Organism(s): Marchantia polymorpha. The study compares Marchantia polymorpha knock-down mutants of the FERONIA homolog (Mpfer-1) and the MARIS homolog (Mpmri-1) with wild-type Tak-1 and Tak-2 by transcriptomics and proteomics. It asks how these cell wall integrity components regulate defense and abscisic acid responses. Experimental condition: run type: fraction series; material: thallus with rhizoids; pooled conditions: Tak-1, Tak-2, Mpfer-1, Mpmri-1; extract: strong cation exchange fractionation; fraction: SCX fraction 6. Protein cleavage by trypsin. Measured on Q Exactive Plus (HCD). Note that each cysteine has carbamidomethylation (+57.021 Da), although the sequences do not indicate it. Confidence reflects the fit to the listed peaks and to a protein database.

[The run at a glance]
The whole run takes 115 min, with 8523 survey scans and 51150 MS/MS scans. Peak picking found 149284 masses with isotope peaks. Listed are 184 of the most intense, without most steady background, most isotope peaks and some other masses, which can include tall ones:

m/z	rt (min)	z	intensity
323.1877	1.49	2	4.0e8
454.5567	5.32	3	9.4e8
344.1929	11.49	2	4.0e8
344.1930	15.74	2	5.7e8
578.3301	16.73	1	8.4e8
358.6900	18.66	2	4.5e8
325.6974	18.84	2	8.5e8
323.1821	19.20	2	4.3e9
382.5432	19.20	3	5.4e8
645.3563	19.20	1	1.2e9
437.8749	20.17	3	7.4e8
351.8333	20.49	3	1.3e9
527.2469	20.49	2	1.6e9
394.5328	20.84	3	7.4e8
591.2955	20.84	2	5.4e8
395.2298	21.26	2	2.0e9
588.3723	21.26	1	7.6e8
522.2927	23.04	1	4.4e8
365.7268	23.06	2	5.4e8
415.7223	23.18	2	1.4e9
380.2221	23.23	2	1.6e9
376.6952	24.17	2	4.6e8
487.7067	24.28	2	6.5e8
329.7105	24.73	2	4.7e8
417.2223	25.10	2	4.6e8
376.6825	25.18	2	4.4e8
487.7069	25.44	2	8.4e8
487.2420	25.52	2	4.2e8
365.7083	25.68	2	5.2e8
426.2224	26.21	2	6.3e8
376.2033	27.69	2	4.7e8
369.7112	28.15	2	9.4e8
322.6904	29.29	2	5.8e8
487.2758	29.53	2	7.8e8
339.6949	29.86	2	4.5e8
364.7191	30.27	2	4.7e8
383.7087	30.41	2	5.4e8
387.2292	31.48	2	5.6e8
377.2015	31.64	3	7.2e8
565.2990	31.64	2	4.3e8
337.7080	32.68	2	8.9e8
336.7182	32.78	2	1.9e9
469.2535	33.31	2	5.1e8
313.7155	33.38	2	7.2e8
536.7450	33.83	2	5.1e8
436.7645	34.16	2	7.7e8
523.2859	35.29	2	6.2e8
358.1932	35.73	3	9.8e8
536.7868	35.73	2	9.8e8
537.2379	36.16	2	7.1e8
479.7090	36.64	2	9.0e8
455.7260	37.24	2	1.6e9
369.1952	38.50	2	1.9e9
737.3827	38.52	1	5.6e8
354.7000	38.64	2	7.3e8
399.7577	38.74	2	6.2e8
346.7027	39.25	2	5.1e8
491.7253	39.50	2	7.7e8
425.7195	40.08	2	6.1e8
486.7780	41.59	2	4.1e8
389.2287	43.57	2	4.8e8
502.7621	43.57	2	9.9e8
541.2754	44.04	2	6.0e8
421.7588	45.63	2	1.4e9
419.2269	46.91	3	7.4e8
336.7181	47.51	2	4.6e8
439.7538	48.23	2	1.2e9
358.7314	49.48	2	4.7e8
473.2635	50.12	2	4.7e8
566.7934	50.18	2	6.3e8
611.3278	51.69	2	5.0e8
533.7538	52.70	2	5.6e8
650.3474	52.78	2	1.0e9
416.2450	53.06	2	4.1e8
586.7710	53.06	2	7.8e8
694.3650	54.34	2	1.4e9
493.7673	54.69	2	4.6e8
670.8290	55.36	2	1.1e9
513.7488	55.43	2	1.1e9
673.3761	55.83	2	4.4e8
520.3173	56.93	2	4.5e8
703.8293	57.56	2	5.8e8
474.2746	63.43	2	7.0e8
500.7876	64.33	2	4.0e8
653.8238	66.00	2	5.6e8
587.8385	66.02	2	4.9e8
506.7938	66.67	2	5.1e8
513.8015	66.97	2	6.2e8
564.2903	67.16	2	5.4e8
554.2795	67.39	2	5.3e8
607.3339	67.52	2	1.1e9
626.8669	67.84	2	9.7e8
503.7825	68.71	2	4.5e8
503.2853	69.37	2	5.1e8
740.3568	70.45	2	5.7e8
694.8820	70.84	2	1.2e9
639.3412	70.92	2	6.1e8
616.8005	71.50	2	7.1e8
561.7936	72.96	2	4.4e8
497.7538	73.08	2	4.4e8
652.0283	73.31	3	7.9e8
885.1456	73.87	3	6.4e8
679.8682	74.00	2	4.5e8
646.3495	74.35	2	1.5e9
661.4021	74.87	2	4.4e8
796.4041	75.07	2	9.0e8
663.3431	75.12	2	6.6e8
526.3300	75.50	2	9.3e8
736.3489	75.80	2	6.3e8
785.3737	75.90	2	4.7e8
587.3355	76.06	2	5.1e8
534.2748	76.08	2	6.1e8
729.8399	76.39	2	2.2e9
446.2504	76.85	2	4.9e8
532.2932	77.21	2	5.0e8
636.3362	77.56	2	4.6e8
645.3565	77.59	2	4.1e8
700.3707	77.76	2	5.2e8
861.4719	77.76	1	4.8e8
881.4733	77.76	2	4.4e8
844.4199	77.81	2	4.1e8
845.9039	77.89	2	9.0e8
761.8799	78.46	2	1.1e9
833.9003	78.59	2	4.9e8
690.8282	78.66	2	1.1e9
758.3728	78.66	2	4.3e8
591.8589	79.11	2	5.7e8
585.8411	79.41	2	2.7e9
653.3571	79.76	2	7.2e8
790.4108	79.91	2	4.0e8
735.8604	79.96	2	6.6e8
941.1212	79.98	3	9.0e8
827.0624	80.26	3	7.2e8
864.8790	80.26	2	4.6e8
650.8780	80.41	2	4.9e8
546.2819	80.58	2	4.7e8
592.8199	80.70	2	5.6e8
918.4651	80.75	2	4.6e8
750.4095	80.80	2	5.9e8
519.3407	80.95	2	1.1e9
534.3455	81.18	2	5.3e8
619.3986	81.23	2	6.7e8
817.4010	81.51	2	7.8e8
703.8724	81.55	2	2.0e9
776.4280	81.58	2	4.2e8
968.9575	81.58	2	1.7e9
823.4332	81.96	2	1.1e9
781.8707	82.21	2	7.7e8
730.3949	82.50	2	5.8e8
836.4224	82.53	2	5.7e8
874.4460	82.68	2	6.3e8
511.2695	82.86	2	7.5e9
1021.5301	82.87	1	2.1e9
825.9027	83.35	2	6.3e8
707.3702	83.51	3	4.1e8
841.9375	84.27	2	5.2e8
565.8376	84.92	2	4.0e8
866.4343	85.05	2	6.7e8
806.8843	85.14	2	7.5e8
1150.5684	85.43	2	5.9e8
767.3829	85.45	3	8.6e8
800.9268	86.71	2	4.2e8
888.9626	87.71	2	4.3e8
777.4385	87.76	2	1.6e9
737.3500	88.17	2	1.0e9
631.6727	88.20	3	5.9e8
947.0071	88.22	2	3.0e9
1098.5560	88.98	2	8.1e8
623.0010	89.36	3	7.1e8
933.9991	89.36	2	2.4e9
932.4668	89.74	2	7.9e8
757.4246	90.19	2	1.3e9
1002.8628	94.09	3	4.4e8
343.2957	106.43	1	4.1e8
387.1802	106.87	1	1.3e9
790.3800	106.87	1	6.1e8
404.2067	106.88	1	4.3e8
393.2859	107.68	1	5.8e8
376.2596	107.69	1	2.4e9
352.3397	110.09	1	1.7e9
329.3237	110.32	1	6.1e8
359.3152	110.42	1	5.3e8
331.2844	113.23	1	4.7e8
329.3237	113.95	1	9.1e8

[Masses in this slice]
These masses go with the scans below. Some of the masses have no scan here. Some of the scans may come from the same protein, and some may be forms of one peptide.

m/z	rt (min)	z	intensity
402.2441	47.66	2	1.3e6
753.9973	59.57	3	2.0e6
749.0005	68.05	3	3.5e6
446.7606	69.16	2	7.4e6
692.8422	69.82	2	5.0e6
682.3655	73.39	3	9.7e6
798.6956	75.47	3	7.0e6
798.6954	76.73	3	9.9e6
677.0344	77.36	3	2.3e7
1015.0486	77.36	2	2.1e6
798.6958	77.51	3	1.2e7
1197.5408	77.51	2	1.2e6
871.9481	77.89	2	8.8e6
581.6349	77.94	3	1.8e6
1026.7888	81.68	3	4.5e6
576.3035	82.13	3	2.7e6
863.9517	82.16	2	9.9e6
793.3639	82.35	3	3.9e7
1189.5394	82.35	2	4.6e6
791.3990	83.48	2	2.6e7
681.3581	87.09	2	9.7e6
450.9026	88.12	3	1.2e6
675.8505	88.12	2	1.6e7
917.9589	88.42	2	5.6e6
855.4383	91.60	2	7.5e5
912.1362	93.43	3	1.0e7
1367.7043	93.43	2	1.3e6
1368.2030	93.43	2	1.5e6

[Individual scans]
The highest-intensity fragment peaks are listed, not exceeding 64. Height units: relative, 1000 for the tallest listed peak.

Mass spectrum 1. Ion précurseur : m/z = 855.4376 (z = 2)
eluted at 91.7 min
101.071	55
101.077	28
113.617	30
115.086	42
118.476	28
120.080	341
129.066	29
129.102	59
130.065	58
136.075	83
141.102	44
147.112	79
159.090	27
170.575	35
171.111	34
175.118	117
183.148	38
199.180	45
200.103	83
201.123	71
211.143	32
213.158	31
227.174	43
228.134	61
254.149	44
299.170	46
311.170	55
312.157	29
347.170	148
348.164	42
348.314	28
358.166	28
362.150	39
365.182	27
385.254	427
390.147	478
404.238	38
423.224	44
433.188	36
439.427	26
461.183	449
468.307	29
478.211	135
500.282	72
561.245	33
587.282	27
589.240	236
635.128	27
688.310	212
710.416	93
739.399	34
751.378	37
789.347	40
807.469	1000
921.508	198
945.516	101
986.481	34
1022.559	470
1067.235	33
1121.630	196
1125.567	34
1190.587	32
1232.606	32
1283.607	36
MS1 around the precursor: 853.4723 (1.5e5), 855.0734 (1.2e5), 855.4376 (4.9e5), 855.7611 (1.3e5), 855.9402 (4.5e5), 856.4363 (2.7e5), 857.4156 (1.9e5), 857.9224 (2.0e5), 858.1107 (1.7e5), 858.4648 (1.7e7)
Proposed peptides:
* (pyro)-QMFAQVTNPPIDPIR | 99%
Fragment ions:
imm(Q) 101.07
imm(F) 120.08
y1 175.12
internal PI-CO 183.15
internal AQ 200.10
internal VT 201.12
internal PI 211.14
internal QV 228.13
internal AQV 299.17
internal FAQ 347.17
a3 362.15
y3 385.25
b3 390.15
y7++ 404.24
internal PPID 423.22
a4 433.19
b4 461.18
internal MFAQ 478.21
y4 500.28
a5 561.25
b5 589.24
b6 688.31
y6 710.42
y7 807.47
y8 921.51
y9 1022.56
y10 1121.63

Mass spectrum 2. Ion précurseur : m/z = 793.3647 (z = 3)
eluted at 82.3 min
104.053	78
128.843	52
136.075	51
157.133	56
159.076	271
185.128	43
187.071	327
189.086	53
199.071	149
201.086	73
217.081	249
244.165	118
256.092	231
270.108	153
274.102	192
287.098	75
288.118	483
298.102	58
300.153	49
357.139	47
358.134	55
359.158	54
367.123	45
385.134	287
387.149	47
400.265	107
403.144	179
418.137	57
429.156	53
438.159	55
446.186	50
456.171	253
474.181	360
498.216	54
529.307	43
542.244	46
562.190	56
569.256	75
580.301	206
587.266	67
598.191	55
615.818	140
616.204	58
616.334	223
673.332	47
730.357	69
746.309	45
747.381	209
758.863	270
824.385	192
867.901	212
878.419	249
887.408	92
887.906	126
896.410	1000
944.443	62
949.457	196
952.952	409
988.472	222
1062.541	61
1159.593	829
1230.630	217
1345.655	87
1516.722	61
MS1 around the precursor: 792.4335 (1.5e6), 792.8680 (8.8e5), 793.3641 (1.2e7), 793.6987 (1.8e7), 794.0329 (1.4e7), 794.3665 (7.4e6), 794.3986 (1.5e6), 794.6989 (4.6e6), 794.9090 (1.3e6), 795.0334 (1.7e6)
Proposed peptides:
* DASEALGSMGNDAPLAMMSERPK | 99%
Fragment ions:
imm(M) 104.05
internal AL-CO 157.13
a2 159.08
internal AL 185.13
b2 187.07
internal SE-CO 189.09
internal SE-H2O 199.07
internal EA 201.09
internal SE 217.08
y2 244.17
b3-H2O 256.09
internal ASE-H2O 270.11
b3 274.10
internal GND 287.10
internal ASE 288.12
internal GNDA 358.13
internal ASEA 359.16
b4-H2O 385.13
y3 400.27
b4 403.14
internal MGND 418.14
a5 446.19
b5-H2O 456.17
b5 474.18
y4 529.31
b6-H2O 569.26
y10++ 580.30
b6 587.27
y11++ 615.82
y5 616.33
y12++ 673.33
y13++ 730.36
y6 747.38
y14++ 758.86
y15++ 824.39
y16++ 867.90
y7 878.42
y17-H2O++ 887.41
y17-H2O++ M+1 887.91
y17++ 896.41
y18-NH3++ 944.44
y8 949.46
y18++ 952.95
y19++ 988.47
y9 1062.54
y10 1159.59
y11 1230.63
y12 1345.66
y14 1516.72

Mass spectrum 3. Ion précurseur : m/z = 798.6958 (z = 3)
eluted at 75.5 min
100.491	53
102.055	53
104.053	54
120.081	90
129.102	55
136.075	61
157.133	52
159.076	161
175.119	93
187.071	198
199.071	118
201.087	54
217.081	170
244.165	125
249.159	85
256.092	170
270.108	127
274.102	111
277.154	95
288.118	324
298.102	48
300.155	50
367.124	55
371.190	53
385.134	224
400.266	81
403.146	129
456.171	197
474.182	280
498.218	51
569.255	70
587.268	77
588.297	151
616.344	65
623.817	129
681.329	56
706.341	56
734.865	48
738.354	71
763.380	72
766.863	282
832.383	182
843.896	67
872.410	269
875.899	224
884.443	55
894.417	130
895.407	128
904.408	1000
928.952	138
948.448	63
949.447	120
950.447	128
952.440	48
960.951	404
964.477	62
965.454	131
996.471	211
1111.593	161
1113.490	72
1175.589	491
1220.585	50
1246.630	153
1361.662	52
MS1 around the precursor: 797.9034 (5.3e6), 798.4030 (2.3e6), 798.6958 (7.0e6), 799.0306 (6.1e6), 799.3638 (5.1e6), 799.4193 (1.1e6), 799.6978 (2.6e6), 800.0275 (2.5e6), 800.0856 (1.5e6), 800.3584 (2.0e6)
Relative to scan 2, the neutral mass is about 15.99 Da heavier. Recurring here: scan 2's b2, b3, b4, b5, b6, y2, y3 and y5. Moved by the same mass, divided by the ion's charge: scan 2's y6 to 763.38, y7 to 894.42, y8 to 965.45, y10 to 1175.59, y10++ to 588.30.
Proposed peptides:
* DASEALGSMGNDAPLAMM(ox)SERPK | 95%
Fragment ions:
imm(E) 102.06
imm(M) 104.05
y1-H2O 129.10
a2 159.08
b2 187.07
internal SE-H2O 199.07
internal EA 201.09
internal SE 217.08
y2 244.17
b3-H2O 256.09
internal ASE-H2O 270.11
b3 274.10
internal ASE 288.12
internal EALG 371.19
b4-H2O 385.13
y3 400.27
b4 403.15
b5-H2O 456.17
b5 474.18
b6-H2O 569.26
b6 587.27
y10++ 588.30
y5 616.34
y11++ 623.82
y12++ 681.33
y14-CH4SO++ 734.87
y13++ 738.35
y6 763.38
y14++ 766.86
y15++ 832.38
y16-CH4SO++ 843.90
y17-CH4SO++ 872.41
y16++ 875.90
y7 894.42
y17-H2O++ 895.41
y17++ 904.41
y18-CH4SO++ 928.95
y18-NH3++ 952.44
y18++ 960.95
y19-CH4SO++ 964.48
y8 965.45
y19++ 996.47
y10-CH4SO 1111.59
y10 1175.59
y11 1246.63
y12 1361.66

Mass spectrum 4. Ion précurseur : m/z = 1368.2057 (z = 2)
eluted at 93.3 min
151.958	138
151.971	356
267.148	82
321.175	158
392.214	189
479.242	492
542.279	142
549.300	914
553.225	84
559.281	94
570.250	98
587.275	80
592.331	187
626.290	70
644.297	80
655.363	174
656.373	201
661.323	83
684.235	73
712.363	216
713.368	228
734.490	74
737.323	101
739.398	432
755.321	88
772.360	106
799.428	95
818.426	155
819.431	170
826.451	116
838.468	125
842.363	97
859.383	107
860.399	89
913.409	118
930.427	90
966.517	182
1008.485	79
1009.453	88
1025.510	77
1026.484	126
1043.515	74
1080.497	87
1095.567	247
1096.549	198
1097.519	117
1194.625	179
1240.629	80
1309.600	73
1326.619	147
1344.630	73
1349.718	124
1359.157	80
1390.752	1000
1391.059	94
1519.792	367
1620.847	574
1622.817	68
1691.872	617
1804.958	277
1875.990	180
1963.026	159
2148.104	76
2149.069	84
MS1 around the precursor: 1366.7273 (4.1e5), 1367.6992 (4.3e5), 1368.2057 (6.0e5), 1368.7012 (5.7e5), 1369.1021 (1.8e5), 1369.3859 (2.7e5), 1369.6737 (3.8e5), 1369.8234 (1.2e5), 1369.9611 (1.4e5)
Proposed peptides:
* TNNSGLGQSALATEPVVEQVFLSASSK with an M+1 precursor | 99%
Fragment ions:
y3 321.18
y4 392.21
y5 479.24
a6 559.28
b6-NH3 570.25
b6 587.28
y6 592.33
b7-H2O 626.29
b7 644.30
y7 739.40
b8-NH3 755.32
b8 772.36
y8 838.47
b9-NH3 842.36
b9 859.38
b10-NH3 913.41
b10 930.43
y9 966.52
b11-H2O 1025.51
b11-NH3 1026.48
b11 1043.52
y10 1095.57
b12-H2O 1096.55
b12-NH3 1097.52
y11 1194.63
b14-H2O 1326.62
b14 1344.63
precursor-NH3++ 1359.16
y13 1390.75
y14 1519.79
y15 1620.85
b17-NH3 1622.82
y16 1691.87
y17 1804.96
y18 1875.99
y19 1963.03
y21 2148.10

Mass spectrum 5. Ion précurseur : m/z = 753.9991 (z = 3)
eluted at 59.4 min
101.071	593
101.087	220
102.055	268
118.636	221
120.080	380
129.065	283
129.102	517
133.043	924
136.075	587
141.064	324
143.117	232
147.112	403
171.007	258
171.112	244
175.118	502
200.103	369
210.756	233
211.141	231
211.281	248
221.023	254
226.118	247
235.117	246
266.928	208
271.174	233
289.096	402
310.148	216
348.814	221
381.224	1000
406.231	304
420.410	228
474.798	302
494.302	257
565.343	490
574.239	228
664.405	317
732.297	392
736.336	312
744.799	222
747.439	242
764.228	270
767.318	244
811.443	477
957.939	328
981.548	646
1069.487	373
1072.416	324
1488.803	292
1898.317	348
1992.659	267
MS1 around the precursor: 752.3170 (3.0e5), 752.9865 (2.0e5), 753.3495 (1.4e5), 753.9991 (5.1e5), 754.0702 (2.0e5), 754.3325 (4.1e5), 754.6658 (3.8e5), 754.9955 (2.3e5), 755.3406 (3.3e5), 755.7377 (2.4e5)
Proposed peptides:
* GACGCEENTGDGAGIM(ox)VALPHK | 99%
Fragment ions:
a2 101.07
imm(E) 102.06
b2 129.07
y1-H2O 129.10
imm(C(cam)) 133.04
y1 147.11
b3 289.10
y3 381.22
y7++ 406.23
y4 494.30
y5 565.34
y6 664.41
b7 764.23
y7 811.44
y18++ 957.94
y9 981.55

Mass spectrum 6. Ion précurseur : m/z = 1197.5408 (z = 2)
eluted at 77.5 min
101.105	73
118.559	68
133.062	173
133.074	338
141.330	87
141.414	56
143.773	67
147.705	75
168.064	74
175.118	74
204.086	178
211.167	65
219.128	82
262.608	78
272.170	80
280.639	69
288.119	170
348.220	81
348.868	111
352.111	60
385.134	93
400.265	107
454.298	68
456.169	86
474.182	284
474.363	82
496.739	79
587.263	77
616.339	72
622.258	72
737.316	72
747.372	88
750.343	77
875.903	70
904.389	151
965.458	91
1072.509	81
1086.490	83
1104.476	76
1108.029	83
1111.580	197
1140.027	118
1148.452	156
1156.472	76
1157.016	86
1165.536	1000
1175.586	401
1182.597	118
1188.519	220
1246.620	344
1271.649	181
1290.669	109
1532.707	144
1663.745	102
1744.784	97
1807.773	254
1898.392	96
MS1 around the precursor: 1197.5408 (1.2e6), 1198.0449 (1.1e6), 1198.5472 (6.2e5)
Same neutral mass as scan 3, at another charge, but 2 min later. A modification may sit on another residue here, which would move the fragments between the two sites. The peaks in common include scan 3's b5, b6, y3, y5, y8, y10, y11 and y16++.
Proposed peptides:
* DASEALGSMGNDAPLAM(ox)MSERPK | 85%
* DASEALGSMGNDAPLAMM(ox)SERPK | 15%
Fragment ions for the first candidate:
internal ASE 288.12
b4-H2O 385.13
y3 400.27
b5-H2O 456.17
b5 474.18
b6 587.26
y5 616.34
y6 747.37
y16++ 875.90
y8 965.46
y22-CH4SO++ 1108.03
y10-CH4SO 1111.58
y22++ 1140.03
b12 1148.45
precursor-CH4SO++ 1165.54
y10 1175.59
precursor-H2O++ 1188.52
y11 1246.62
y14 1532.71
y15 1663.75

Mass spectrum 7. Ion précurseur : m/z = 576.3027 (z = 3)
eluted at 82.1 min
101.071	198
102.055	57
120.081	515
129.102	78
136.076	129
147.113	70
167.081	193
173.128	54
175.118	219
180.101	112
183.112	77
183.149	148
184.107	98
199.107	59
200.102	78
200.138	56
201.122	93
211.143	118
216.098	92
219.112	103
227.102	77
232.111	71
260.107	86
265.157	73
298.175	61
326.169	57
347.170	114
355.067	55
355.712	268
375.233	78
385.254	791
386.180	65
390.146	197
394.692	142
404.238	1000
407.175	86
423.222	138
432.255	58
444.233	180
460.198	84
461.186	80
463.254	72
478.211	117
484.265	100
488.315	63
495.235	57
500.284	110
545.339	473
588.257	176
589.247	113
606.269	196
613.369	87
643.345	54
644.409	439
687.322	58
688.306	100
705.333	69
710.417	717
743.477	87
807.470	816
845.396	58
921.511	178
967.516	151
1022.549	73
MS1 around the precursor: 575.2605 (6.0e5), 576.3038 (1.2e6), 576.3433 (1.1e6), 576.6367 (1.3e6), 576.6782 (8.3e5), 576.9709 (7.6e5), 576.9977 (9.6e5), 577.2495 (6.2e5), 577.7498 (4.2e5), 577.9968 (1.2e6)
Against scan 1, this peptide measures about 17.03 Da heavier. Recurring here: that scan's y1, y3, y4, y6, y7, y7++ and y8. Moved by the same mass: that scan's b3 to 407.18, b4 to 478.21, b5 to 606.27, b6 to 705.33.
Proposed peptides:
* QMFAQVTNPPIDPIR | 99%
Fragment ions:
a1 101.07
imm(F) 120.08
internal VT-CO 173.13
y1 175.12
internal VT-H2O 183.11
internal PI-CO 183.15
internal AQ 200.10
internal VT 201.12
internal PI 211.14
internal TN 216.10
internal FA 219.11
a2 232.11
b2 260.11
internal PID 326.17
internal FAQ 347.17
y6++ 355.71
y3 385.25
b3-NH3 390.15
y7++ 404.24
b3 407.18
internal PPID 423.22
b4-H2O 460.20
b4-NH3 461.19
b4 478.21
y4 500.28
b5-H2O 588.26
b5-NH3 589.25
b5 606.27
y5 613.37
b6-H2O 687.32
b6-NH3 688.31
b6 705.33
y6 710.42
y7 807.47
y8 921.51

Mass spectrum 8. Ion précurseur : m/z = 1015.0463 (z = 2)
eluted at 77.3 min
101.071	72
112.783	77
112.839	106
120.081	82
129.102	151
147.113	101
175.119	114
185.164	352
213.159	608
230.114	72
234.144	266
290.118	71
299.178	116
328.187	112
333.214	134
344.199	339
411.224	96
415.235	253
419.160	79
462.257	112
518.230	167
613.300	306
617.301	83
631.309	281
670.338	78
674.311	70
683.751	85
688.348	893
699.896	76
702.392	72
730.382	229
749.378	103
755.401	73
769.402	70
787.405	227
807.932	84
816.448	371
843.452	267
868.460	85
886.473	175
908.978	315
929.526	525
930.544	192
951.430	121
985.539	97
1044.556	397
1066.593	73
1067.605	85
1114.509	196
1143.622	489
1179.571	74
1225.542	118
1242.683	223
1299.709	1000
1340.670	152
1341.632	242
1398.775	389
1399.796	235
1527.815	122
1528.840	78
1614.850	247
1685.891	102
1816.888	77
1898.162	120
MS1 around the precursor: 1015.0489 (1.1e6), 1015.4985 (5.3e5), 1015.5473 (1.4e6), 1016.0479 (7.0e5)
Proposed peptides:
* VIMASEVGVVDIKPEEVSK | 99%
Fragment ions:
y1-H2O 129.10
y1 147.11
a2 185.16
b2 213.16
y2 234.14
internal MAS 290.12
internal VDI 328.19
y3 333.21
b3 344.20
b4 415.24
internal MASE 419.16
y4 462.26
b6-H2O 613.30
b6 631.31
y6-H2O 670.34
y6 688.35
y13++ 699.90
b7 730.38
y14-H2O++ 755.40
b8-H2O 769.40
b8 787.41
y15++ 807.93
y7 816.45
y16++ 843.45
b9-H2O 868.46
b9 886.47
y17++ 908.98
y8 929.53
b10 985.54
y9 1044.56
y10 1143.62
y11 1242.68
y12 1299.71
y13 1398.78
y14 1527.82
y15 1614.85
y16 1685.89
Likely interfering peptide: TAGFQALVQYSDSNTAASAK (2+, m/z 1015.49): b3 230.11, y8 749.38, y10 951.43, y13 1341.63

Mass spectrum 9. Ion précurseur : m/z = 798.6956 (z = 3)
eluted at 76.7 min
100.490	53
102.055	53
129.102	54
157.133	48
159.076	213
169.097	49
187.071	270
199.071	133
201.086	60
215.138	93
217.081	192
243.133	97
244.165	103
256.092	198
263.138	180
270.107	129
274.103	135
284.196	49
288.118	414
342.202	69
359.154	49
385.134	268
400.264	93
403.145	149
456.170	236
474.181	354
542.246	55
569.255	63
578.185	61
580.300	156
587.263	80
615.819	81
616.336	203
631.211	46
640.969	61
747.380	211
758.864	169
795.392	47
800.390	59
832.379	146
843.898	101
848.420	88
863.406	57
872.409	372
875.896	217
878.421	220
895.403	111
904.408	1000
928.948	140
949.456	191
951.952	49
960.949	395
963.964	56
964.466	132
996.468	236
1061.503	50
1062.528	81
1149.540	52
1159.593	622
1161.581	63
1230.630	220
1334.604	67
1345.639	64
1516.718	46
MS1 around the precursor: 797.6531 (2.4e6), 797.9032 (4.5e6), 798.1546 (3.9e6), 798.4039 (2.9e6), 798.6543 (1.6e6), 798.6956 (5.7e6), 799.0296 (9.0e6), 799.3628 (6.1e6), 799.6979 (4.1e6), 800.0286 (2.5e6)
The same precursor as scan 3. A modification may sit on another residue here, which would move the fragments between the two sites. Shared peaks include that scan's y2, y3, y5, y15++, y16++, y17++, y18++ and y19++.
Proposed peptides:
* DASEALGSM(ox)GNDAPLAMMSERPK | 99%
Fragment ions:
imm(E) 102.06
y1-H2O 129.10
a2 159.08
internal AP 169.10
b2 187.07
internal SE-H2O 199.07
internal EA 201.09
internal SE 217.08
y2 244.17
b3-H2O 256.09
internal ASE-H2O 270.11
b3 274.10
internal ASE 288.12
internal ASEA 359.15
b4-H2O 385.13
y3 400.26
b4 403.15
b5-H2O 456.17
b5 474.18
b6-H2O 569.26
y10++ 580.30
b6 587.26
y11++ 615.82
y5 616.34
y6 747.38
y14++ 758.86
y15++ 832.38
y16-CH4SO++ 843.90
y17-CH4SO++ 872.41
y16++ 875.90
y7 878.42
y17-H2O++ 895.40
y17++ 904.41
y18-CH4SO++ 928.95
y8 949.46
y18-H2O++ 951.95
y18++ 960.95
y19-CH4SO++ 964.47
y19++ 996.47
y10 1159.59
y11 1230.63
y14 1516.72

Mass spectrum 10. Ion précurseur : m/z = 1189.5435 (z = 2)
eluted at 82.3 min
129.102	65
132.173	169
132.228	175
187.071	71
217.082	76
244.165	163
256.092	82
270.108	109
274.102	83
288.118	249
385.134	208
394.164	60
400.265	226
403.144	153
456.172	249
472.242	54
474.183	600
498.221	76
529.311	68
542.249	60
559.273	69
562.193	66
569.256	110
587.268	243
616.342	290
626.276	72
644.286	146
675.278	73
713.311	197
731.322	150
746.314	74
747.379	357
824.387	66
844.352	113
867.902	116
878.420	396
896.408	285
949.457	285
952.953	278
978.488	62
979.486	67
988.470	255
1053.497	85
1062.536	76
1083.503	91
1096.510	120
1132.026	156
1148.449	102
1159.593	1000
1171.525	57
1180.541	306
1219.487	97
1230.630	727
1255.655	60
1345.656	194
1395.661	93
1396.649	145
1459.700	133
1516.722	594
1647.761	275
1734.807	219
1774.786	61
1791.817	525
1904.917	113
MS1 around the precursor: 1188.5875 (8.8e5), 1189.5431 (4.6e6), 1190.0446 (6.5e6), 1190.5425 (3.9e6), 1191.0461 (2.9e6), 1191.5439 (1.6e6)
Same neutral mass as scan 2, at another charge and at about the same time. The peaks in common include scan 2's y11, y12, y14, y15++, y16++, y17++, y18++ and y19++.
Proposed peptides:
* DASEALGSMGNDAPLAMMSERPK | 99%
Fragment ions:
y1-H2O 129.10
b2 187.07
internal SE 217.08
y2 244.17
b3-H2O 256.09
internal ASE-H2O 270.11
b3 274.10
internal ASE 288.12
b4-H2O 385.13
y3 400.27
b4 403.14
b5-H2O 456.17
b5 474.18
y4 529.31
a6 559.27
b6-H2O 569.26
b6 587.27
y5 616.34
b7-H2O 626.28
b7 644.29
b8-H2O 713.31
b8 731.32
y6 747.38
y15++ 824.39
b9-H2O 844.35
y16++ 867.90
y7 878.42
y17++ 896.41
y8 949.46
y18++ 952.95
y19++ 988.47
y9 1062.54
y21++ 1096.51
y22++ 1132.03
b12 1148.45
y10 1159.59
precursor-H2O++ 1180.54
b13 1219.49
y11 1230.63
y12 1345.66
y13 1459.70
y14 1516.72
y15 1647.76
y16 1734.81
y17-NH3 1774.79
y17 1791.82

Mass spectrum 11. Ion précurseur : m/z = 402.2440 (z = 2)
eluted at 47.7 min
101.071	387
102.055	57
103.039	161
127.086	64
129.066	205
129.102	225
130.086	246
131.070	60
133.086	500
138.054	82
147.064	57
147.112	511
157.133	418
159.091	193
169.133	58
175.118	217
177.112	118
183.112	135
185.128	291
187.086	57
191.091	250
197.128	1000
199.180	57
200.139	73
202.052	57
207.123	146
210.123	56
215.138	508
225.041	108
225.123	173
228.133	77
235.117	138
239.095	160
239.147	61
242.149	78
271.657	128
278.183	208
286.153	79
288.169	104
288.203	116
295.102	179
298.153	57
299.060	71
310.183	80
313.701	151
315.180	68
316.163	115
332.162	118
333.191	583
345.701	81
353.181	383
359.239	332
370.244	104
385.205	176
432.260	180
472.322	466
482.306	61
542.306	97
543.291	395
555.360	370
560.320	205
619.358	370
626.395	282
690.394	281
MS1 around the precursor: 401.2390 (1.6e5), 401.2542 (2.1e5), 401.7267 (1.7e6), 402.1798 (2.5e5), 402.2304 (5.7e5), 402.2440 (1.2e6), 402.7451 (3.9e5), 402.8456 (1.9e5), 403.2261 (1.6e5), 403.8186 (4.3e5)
Proposed peptides:
* LAM(ox)IAIR | 99%
Fragment ions:
a2 157.13
y1 175.12
b2 185.13
y5-CH4SO++ 278.18
y2 288.20
y5++ 310.18
y6-CH4SO++ 313.70
b3 332.16
y6++ 345.70
y3 359.24
precursor-CH4SO++ 370.24
y4 472.32
y5-CH4SO 555.36
y5 619.36
y6-CH4SO 626.40
y6 690.39

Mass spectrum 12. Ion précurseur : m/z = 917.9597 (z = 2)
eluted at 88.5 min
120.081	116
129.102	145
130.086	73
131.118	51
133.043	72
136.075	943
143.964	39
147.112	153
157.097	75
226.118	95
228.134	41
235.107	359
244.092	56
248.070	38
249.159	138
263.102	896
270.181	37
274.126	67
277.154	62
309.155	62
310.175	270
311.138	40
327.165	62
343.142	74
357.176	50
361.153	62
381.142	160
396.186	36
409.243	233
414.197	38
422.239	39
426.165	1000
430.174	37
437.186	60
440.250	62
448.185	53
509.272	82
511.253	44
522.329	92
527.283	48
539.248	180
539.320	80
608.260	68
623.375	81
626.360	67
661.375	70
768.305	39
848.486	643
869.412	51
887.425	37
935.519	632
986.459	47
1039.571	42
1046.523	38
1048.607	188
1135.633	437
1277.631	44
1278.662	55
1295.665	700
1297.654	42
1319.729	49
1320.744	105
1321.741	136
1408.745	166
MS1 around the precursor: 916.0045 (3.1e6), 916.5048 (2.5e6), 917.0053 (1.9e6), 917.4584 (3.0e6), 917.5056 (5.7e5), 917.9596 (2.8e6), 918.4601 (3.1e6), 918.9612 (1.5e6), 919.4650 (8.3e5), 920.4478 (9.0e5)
Proposed peptides:
* DFYICSLSPQTIVYK with an M+1 precursor | 99%
Fragment ions:
imm(F) 120.08
y1-H2O 129.10
y1-NH3 130.09
imm(C(cam)) 133.04
imm(Y) 136.08
y1 147.11
internal PQ 226.12
a2 235.11
internal CS 248.07
internal YI-CO 249.16
b2 263.10
internal YI 277.15
internal PQT-H2O 309.16
y2 310.18
internal FY 311.14
internal PQT 327.17
internal ICS-H2O 343.14
internal ICS 361.15
y3 409.24
internal SPQT 414.20
b3 426.17
internal YIC 437.19
internal PQTI 440.25
internal CSLS 448.19
a4 511.25
y4 522.33
b4 539.25
internal PQTIV 539.32
y5 623.38
b6-H2O 768.31
y7 848.49
y8 935.52
y9 1048.61
y10 1135.63
y11 1295.67
y12 1408.75

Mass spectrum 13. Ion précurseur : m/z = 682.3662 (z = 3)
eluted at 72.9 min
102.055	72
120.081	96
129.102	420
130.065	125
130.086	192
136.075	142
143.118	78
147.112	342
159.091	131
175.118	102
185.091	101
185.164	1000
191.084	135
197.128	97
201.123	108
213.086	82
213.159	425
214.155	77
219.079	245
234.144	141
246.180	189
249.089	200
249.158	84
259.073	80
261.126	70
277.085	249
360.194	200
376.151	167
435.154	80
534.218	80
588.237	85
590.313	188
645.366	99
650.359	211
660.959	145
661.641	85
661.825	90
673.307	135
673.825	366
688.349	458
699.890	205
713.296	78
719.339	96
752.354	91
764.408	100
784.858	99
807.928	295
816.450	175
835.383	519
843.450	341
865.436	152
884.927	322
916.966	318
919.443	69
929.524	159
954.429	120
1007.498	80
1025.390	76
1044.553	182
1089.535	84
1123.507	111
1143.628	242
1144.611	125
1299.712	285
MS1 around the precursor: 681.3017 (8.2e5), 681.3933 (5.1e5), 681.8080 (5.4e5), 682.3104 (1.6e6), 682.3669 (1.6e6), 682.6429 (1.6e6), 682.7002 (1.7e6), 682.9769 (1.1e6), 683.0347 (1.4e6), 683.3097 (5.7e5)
Compared with scan 8, this peptide measures about 16.00 Da heavier. The peaks in common include scan 8's y7, y8, y9, y10, y12, y13++, y15++ and y16++. Moved by the same mass, divided by the ion's charge: that scan's b3 to 360.19, y17++ to 916.97.
Proposed peptides:
* VIM(ox)ASEVGVVDIKPEEVSK | 99%
Fragment ions:
imm(E) 102.06
y1-H2O 129.10
y1-NH3 130.09
y1 147.11
a2 185.16
internal M(ox)A-CO 191.08
b2 213.16
internal M(ox)A 219.08
y2 234.14
internal IM(ox) 261.13
b3 360.19
internal M(ox)ASE 435.15
y12++ 650.36
y6 688.35
y13++ 699.89
y14++ 764.41
y15++ 807.93
y7 816.45
y16++ 843.45
y17++ 916.97
y8 929.52
y9 1044.55
y10 1143.63
y12 1299.71

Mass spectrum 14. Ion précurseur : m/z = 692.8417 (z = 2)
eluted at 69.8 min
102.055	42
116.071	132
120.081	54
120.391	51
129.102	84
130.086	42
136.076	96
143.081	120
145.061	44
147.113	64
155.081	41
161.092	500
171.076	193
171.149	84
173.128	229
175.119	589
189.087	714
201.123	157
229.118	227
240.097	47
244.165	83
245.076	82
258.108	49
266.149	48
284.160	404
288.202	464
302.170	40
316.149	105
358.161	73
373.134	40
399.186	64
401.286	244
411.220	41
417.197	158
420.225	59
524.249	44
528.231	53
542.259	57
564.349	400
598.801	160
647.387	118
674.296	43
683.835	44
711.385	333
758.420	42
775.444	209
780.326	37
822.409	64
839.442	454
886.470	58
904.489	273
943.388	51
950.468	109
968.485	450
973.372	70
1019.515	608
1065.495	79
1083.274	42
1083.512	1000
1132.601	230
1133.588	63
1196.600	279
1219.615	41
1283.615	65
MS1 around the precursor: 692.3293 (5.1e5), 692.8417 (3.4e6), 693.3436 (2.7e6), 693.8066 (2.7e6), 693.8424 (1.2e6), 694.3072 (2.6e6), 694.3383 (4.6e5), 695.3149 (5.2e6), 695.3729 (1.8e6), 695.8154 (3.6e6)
Proposed peptides:
* TSLDEQM(ox)YLLR | 99%
Fragment ions:
imm(E) 102.06
imm(Y) 136.08
a2 161.09
b2-H2O 171.08
internal SL-CO 173.13
y1 175.12
b2 189.09
internal SL 201.12
internal LD 229.12
internal EQ-H2O 240.10
internal DE 245.08
internal EQ 258.11
b3-H2O 284.16
y2 288.20
b3 302.17
internal SLD 316.15
internal LDE 358.16
internal DEQ 373.13
b4-H2O 399.19
y3 401.29
b4 417.20
y6++ 420.23
b5-H2O 528.23
y8++ 542.26
y4 564.35
y9++ 598.80
y5-CH4SO 647.39
b6 674.30
precursor-H2O++ 683.84
y5 711.39
y6-CH4SO 775.44
y6-NH3 822.41
y6 839.44
y7-CH4SO 904.49
y7-H2O 950.47
y7 968.49
y8-CH4SO 1019.52
y8-H2O 1065.50
y8 1083.51
y9-CH4SO 1132.60
y9 1196.60
y10 1283.62

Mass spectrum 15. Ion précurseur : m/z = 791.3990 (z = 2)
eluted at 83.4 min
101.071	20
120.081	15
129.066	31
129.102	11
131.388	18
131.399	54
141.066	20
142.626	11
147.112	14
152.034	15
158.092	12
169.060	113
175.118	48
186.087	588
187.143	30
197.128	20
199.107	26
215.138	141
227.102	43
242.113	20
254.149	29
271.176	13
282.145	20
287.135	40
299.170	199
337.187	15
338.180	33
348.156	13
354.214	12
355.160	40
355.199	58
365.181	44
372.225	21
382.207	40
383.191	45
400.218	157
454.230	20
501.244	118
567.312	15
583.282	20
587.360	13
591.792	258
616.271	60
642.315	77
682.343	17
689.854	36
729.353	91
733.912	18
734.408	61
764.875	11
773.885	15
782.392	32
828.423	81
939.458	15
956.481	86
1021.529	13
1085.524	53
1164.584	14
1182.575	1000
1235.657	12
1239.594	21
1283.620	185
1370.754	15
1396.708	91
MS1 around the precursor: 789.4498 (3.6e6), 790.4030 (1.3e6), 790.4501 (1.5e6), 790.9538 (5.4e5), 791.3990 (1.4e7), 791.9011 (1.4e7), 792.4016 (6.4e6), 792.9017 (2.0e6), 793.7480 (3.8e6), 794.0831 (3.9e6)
Proposed peptides:
* GQLTPEQVLDYYR | 99%
Fragment ions:
imm(Q) 101.07
a2 158.09
b2-NH3 169.06
y1 175.12
b2 186.09
internal LT-CO 187.14
internal LT-H2O 197.13
internal TP 199.11
internal LT 215.14
internal PE 227.10
a3 271.18
b3-NH3 282.15
b3 299.17
y2 338.18
internal PEQ 355.16
a4 372.23
b4-H2O 382.21
b4-NH3 383.19
b4 400.22
internal PEQV 454.23
y3 501.24
internal PEQVL 567.31
y9-NH3++ 583.28
y9++ 591.79
y4 616.27
y10++ 642.32
internal PEQVLD 682.34
y11-H2O++ 689.85
y5 729.35
precursor-H2O++ 782.39
y6 828.42
y7-NH3 939.46
y7 956.48
y8 1085.52
y9 1182.58
y10 1283.62
y11 1396.71

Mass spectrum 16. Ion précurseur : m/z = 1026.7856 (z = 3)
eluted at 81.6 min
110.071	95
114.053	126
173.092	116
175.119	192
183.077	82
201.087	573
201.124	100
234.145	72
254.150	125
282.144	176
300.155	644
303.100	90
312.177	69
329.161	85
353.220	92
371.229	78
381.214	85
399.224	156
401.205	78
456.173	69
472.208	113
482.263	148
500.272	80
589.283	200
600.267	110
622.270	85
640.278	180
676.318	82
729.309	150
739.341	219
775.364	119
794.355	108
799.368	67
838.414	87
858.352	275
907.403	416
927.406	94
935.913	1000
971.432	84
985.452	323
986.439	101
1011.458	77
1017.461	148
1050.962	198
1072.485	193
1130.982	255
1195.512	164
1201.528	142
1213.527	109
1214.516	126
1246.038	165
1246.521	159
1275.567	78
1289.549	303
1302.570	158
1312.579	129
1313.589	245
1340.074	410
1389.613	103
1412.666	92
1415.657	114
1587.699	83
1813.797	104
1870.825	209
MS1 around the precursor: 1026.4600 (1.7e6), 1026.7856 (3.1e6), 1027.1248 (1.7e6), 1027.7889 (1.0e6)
Proposed peptides:
* EAVVTSTECMVGPEGDLTETIEEQCHR with an M+1 precursor | 99%
Fragment ions:
imm(H) 110.07
a2 173.09
y1 175.12
b2-H2O 183.08
b2 201.09
internal VT 201.12
internal VGP 254.15
b3-H2O 282.14
b3 300.16
y2 312.18
a4 371.23
b4-H2O 381.21
b4 399.22
y3 472.21
b5-H2O 482.26
b5 500.27
y4 600.27
y5 729.31
y13++ 794.36
y6 858.35
y15++ 907.40
y16-NH3++ 927.41
y16++ 935.91
y7 971.43
y17++ 985.45
y18++ 1050.96
y8 1072.49
y19++ 1130.98
y20++ 1195.51
y9 1201.53
y21++ 1246.04
y22++ 1289.55
y10 1302.57
y23++ 1340.07
y24++ 1389.61
y11 1415.66
y13 1587.70
y15 1813.80
y16 1870.83

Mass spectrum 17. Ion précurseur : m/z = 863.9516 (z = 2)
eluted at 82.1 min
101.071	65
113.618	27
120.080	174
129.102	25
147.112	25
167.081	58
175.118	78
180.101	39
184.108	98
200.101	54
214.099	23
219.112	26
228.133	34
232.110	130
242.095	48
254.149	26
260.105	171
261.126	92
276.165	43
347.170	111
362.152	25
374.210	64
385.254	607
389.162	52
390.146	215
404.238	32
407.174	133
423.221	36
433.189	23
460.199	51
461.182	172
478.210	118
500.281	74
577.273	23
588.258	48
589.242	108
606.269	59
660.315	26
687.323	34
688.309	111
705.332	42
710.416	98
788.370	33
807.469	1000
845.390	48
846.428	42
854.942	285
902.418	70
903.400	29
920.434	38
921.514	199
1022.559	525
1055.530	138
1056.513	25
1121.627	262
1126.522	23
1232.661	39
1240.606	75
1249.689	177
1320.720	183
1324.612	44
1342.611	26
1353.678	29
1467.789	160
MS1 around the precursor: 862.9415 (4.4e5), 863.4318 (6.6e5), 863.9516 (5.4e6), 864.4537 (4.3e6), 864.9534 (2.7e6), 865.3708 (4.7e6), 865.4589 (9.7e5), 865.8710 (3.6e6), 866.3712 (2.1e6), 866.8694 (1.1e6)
The same neutral mass as scan 7, at another charge and at about the same time. Shared peaks include that scan's b6, y1, y3, y4, y6, y7, y7++ and y8.
Proposed peptides:
* QMFAQVTNPPIDPIR | 99%
Fragment ions:
a1 101.07
imm(F) 120.08
y1 175.12
internal AQ 200.10
internal FA 219.11
internal QV 228.13
a2 232.11
b2-H2O 242.10
b2 260.11
internal FAQ 347.17
y3 385.25
b3-H2O 389.16
b3-NH3 390.15
y7++ 404.24
b3 407.17
internal PPID 423.22
b4-H2O 460.20
b4-NH3 461.18
b4 478.21
y4 500.28
b5-H2O 588.26
b5-NH3 589.24
b5 606.27
b6-H2O 687.32
b6-NH3 688.31
b6 705.33
y6 710.42
b7-H2O 788.37
y7 807.47
precursor-H2O++ 854.94
b8-H2O 902.42
b8-NH3 903.40
b8 920.43
y8 921.51
y9 1022.56
y10 1121.63
y11-NH3 1232.66
y11 1249.69
y12 1320.72
y13 1467.79

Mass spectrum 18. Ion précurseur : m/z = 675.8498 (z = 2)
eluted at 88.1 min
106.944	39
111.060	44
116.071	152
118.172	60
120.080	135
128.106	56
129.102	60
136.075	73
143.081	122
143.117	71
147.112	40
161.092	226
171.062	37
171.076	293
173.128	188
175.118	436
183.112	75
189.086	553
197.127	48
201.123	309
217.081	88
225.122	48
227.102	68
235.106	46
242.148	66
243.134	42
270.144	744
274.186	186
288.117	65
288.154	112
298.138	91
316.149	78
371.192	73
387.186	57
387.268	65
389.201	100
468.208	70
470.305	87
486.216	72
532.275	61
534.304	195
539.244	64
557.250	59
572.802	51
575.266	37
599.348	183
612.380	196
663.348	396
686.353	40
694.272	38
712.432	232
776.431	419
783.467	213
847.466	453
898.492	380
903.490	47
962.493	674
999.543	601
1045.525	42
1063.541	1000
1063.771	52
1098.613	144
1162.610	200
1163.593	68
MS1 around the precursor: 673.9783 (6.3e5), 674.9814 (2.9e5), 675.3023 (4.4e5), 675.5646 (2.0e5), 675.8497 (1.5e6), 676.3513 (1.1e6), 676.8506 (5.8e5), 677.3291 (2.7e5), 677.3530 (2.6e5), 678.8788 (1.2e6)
Proposed peptides:
* STVTDALEM(ox)LVR | 99%
Fragment ions:
a2 161.09
b2-H2O 171.08
internal TV-CO 173.13
y1 175.12
internal TV-H2O 183.11
b2 189.09
internal TV 201.12
internal TD 217.08
internal LE-H2O 225.12
internal LE 243.13
b3-H2O 270.14
y2 274.19
internal TDA 288.12
b3 288.15
internal VTD-H2O 298.14
internal VTD 316.15
b4-H2O 371.19
internal VTDA 387.19
y3 387.27
b4 389.20
y4-CH4SO 470.31
b5-H2O 486.22
y9++ 532.28
y4 534.30
b6-H2O 557.25
y10-H2O++ 572.80
b6 575.27
y5-CH4SO 599.35
y5 663.35
y6-CH4SO 712.43
y6 776.43
y7-CH4SO 783.47
y7 847.47
y8-CH4SO 898.49
y8 962.49
y9-CH4SO 999.54
y9-H2O 1045.53
y9 1063.54
y10-CH4SO 1098.61
y10 1162.61

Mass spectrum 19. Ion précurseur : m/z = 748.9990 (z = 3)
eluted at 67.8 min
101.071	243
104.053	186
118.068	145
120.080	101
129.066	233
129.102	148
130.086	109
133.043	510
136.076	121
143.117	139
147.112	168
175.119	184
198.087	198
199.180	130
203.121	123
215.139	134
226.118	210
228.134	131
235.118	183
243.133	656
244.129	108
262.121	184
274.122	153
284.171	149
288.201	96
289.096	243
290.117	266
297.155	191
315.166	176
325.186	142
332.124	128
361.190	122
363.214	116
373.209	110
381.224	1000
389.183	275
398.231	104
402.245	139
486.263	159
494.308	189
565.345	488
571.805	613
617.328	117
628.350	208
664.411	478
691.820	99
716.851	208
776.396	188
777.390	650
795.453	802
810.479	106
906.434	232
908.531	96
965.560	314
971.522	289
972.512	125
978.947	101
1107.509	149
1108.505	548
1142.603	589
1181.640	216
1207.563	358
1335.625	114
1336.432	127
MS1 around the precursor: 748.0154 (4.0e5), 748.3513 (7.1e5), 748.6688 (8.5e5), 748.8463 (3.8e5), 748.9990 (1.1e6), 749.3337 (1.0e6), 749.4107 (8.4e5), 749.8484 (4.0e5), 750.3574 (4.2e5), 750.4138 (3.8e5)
Proposed peptides:
* GACGCEENTGDGAGIMVALPHK with an M+1 precursor | 80%
* GACGCEEN(deam)TGDGAGIMVALPHK | 20%
Fragment ions for the first candidate:
a2 101.07
imm(M) 104.05
b2 129.07
y1-H2O 129.10
y1-NH3 130.09
imm(C(cam)) 133.04
y1 147.11
y2 284.17
b3 289.10
y3-H2O 363.21
y3 381.22
y7++ 398.23
y4 494.31
y5 565.35
y6 664.41
y7 795.45
y8 908.53
y9 965.56

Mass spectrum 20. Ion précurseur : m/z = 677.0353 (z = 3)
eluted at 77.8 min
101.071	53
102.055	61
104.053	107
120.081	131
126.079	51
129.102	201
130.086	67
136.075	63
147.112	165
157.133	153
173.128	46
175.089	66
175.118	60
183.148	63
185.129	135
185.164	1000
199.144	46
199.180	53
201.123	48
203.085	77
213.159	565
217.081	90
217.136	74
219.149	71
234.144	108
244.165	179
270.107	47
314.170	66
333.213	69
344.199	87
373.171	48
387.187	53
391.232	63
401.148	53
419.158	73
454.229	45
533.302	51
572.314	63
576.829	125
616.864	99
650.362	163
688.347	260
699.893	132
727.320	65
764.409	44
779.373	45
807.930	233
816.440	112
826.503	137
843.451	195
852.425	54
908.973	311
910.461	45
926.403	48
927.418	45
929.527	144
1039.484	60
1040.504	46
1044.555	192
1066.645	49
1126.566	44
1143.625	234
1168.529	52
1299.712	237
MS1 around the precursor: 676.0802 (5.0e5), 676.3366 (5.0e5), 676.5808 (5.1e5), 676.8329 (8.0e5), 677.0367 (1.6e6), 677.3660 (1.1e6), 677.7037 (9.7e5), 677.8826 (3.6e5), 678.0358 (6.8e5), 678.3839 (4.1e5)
Same neutral mass as scan 8, in a different charge state. Recurring here: scan 8's y8, y9, y10, y12, y13++, y15++, y16++ and y17++.
Proposed peptides:
* VIMASEVGVVDIKPEEVSK | 99%
Fragment ions:
imm(E) 102.06
imm(M) 104.05
y1-H2O 129.10
y1-NH3 130.09
y1 147.11
internal MA-CO 175.09
a2 185.16
internal VV 199.14
internal MA 203.09
b2 213.16
internal SE 217.08
y2 234.14
y3 333.21
b3 344.20
internal SEVG 373.17
internal ASEV 387.19
internal MASE 419.16
y10++ 572.31
y12++ 650.36
y6 688.35
y13++ 699.89
y14++ 764.41
y15++ 807.93
y7 816.44
y16++ 843.45
y17++ 908.97
y8 929.53
y9 1044.56
y10 1143.63
y12 1299.71
Likely interfering peptide: ALELMQEM(ox)FPK (2+, m/z 676.83): b2 185.13, y2 244.17, b3 314.17, y3 391.23, y7 926.40, y9 1168.53

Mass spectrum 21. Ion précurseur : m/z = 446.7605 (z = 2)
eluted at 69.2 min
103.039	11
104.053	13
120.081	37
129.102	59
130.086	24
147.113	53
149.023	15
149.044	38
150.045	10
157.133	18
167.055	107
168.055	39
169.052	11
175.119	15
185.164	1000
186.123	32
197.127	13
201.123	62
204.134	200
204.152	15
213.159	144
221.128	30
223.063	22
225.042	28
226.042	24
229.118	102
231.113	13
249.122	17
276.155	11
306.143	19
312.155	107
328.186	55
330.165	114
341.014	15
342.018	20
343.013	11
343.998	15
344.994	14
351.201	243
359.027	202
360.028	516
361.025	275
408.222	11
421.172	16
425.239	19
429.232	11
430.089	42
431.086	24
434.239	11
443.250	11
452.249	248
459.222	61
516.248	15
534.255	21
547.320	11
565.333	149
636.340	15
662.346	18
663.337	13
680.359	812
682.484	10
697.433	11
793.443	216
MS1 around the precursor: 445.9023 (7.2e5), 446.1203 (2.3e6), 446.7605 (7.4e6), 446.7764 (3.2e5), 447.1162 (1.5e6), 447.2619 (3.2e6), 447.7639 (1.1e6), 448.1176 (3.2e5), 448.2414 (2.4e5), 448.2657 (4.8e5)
Proposed peptides:
* VIDITFGK | 99%
Fragment ions:
imm(F) 120.08
y1-H2O 129.10
y1-NH3 130.09
y1 147.11
a2 185.16
y2-H2O 186.12
internal ID-CO 201.12
y2 204.13
b2 213.16
internal TF-CO 221.13
internal ID 229.12
internal TF-H2O 231.11
internal TF 249.12
internal TFG 306.14
internal DIT-H2O 312.16
b3 328.19
internal DIT 330.17
y3 351.20
y4-H2O 434.24
internal IDIT 443.25
y4 452.25
y5-H2O 547.32
y5 565.33
y6-H2O 662.35
y6-NH3 663.34
y6 680.36
y7 793.44

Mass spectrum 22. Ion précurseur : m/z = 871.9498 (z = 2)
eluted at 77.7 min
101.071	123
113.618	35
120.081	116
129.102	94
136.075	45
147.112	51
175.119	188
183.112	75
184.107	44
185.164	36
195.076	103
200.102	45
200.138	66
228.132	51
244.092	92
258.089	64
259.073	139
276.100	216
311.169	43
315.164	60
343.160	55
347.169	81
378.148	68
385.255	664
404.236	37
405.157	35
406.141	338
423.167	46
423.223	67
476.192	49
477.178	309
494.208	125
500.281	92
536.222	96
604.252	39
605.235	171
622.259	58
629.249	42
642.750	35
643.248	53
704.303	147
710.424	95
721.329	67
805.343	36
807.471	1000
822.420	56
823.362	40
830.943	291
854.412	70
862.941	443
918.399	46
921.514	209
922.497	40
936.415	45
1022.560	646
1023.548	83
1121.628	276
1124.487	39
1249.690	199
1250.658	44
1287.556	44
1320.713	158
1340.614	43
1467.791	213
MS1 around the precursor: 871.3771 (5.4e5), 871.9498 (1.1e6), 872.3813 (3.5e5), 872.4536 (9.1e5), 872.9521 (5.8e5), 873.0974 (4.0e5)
Against scan 17, the neutral mass is about 16.00 Da heavier. The peaks in common include that scan's y7, y7++, y8, y9, y10, y11, y12 and y13. Shifted by that mass: that scan's b2 to 276.10, b3 to 423.17, b4 to 494.21, b5 to 622.26, b6 to 721.33.
Proposed peptides:
* QM(ox)FAQVTNPPIDPIR | 99%
Fragment ions:
a1 101.07
imm(F) 120.08
y1 175.12
internal AQ 200.10
internal QV-CO 200.14
internal QV 228.13
b2-H2O 258.09
b2-NH3 259.07
b2 276.10
internal VTN 315.16
internal FAQ 347.17
y3 385.26
y7++ 404.24
b3-H2O 405.16
b3-NH3 406.14
b3 423.17
internal PPID 423.22
b4-H2O 476.19
b4-NH3 477.18
b4 494.21
y4 500.28
b5-H2O 604.25
b5-NH3 605.24
b5 622.26
b6-NH3 704.30
y6 710.42
b6 721.33
b7-NH3 805.34
y7 807.47
precursor-H2O++ 862.94
b8-H2O 918.40
y8 921.51
b8 936.42
y9 1022.56
y10 1121.63
y11 1249.69
y12 1320.71
b12-H2O 1340.61
y13 1467.79

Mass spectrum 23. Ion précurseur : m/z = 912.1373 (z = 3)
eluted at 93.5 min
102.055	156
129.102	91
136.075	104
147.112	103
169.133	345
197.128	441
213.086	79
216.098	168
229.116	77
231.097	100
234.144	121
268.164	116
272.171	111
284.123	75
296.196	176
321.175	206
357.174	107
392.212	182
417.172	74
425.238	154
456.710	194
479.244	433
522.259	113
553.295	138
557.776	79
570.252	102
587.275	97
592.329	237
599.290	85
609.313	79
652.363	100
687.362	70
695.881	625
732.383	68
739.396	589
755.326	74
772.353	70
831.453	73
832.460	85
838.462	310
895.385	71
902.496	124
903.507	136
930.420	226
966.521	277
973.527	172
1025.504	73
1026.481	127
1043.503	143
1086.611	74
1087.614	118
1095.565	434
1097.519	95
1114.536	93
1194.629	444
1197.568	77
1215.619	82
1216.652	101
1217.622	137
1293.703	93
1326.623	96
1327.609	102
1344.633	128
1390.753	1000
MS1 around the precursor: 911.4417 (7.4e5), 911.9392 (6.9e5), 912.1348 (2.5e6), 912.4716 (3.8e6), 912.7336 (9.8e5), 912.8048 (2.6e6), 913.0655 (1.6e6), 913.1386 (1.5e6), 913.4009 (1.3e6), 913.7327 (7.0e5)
Proposed peptides:
* TNNSGLGQSALATEPVVEQVFLSASSK | 99%
Fragment ions:
imm(E) 102.06
y1-H2O 129.10
y1 147.11
internal PV-CO 169.13
internal PV 197.13
internal TE-H2O 213.09
b2 216.10
internal VE 229.12
internal TE 231.10
y2 234.14
internal PVV 296.20
y3 321.18
internal VEQ 357.17
y4 392.21
b4 417.17
internal EPVV 425.24
y5 479.24
internal PVVEQ 553.30
b6-NH3 570.25
b6 587.28
y6 592.33
internal PVVEQV 652.36
y13-NH3++ 687.36
y13++ 695.88
y7 739.40
b8-NH3 755.33
b8 772.35
y8 838.46
b10 930.42
y9 966.52
b11-H2O 1025.50
b11-NH3 1026.48
b11 1043.50
y10 1095.57
b12-NH3 1097.52
b12 1114.54
y11 1194.63
y12 1293.70
b14-H2O 1326.62
b14-NH3 1327.61
b14 1344.63
y13 1390.75

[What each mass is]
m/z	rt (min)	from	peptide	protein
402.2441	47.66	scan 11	LAM(ox)IAIR	glutamate synthase (NADH) (A0AAF6AU64)
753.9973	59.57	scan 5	GACGCEENTGDGAGIM(ox)VALPHK	glutamate synthase (NADH) (A0AAF6AU64)
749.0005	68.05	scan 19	GACGCEENTGDGAGIMVALPHK with an M+1 precursor (uncertain)	glutamate synthase (NADH) (A0AAF6AU64)
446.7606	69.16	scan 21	VIDITFGK	glutamate synthase (NADH) (A0AAF6AU64)
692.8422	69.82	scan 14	TSLDEQM(ox)YLLR	glutamate synthase (NADH) (A0AAF6AU64)
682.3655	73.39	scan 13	VIM(ox)ASEVGVVDIKPEEVSK	glutamate synthase (NADH) (A0AAF6AU64)
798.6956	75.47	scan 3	DASEALGSMGNDAPLAMM(ox)SERPK	glutamate synthase (NADH) (A0AAF6AU64)
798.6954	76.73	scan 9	DASEALGSM(ox)GNDAPLAMMSERPK	glutamate synthase (NADH) (A0AAF6AU64)
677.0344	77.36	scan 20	VIMASEVGVVDIKPEEVSK	glutamate synthase (NADH) (A0AAF6AU64)
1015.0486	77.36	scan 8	VIMASEVGVVDIKPEEVSK	glutamate synthase (NADH) (A0AAF6AU64)
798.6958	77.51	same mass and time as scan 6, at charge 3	DASEALGSMGNDAPLAM(ox)MSERPK (site uncertain)	glutamate synthase (NADH) (A0AAF6AU64)
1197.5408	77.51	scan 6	DASEALGSMGNDAPLAM(ox)MSERPK (site uncertain)	glutamate synthase (NADH) (A0AAF6AU64)
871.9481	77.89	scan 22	QM(ox)FAQVTNPPIDPIR	glutamate synthase (NADH) (A0AAF6AU64)
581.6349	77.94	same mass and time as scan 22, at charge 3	QM(ox)FAQVTNPPIDPIR	glutamate synthase (NADH) (A0AAF6AU64)
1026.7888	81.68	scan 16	EAVVTSTECMVGPEGDLTETIEEQCHR with an M+1 precursor	glutamate synthase (NADH) (A0AAF6AU64)
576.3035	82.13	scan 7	QMFAQVTNPPIDPIR	glutamate synthase (NADH) (A0AAF6AU64)
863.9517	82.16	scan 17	QMFAQVTNPPIDPIR	glutamate synthase (NADH) (A0AAF6AU64)
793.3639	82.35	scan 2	DASEALGSMGNDAPLAMMSERPK	glutamate synthase (NADH) (A0AAF6AU64)
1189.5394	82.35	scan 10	DASEALGSMGNDAPLAMMSERPK	glutamate synthase (NADH) (A0AAF6AU64)
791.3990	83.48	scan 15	GQLTPEQVLDYYR	glutamate synthase (NADH) (A0AAF6AU64)
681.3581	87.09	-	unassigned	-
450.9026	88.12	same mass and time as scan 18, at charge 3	STVTDALEM(ox)LVR	glutamate synthase (NADH) (A0AAF6AU64)
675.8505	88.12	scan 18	STVTDALEM(ox)LVR	glutamate synthase (NADH) (A0AAF6AU64)
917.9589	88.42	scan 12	DFYICSLSPQTIVYK with an M+1 precursor	glutamate synthase (NADH) (A0AAF6AU64)
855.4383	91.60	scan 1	(pyro)-QMFAQVTNPPIDPIR	glutamate synthase (NADH) (A0AAF6AU64)
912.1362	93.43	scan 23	TNNSGLGQSALATEPVVEQVFLSASSK	glutamate synthase (NADH) (A0AAF6AU64)
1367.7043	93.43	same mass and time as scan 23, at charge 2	TNNSGLGQSALATEPVVEQVFLSASSK	glutamate synthase (NADH) (A0AAF6AU64)
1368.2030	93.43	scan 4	TNNSGLGQSALATEPVVEQVFLSASSK with an M+1 precursor	glutamate synthase (NADH) (A0AAF6AU64)

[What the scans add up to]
- Scans 1, 2, 3, 4, 5, 6, 7, 8, 9, 10, 11, 12, 13, 14, 15, 16, 17, 18, 19, 20, 21, 22 and 23: 12 peptides of glutamate synthase (NADH) (Mp_1g25420, A0AAF6AU64). These scans cover residues 155-166, 171-192, 252-278, 281-291, 293-299, 311-338, 512-530, 638-660, 668-709 and 737-744 of its 2331 residues.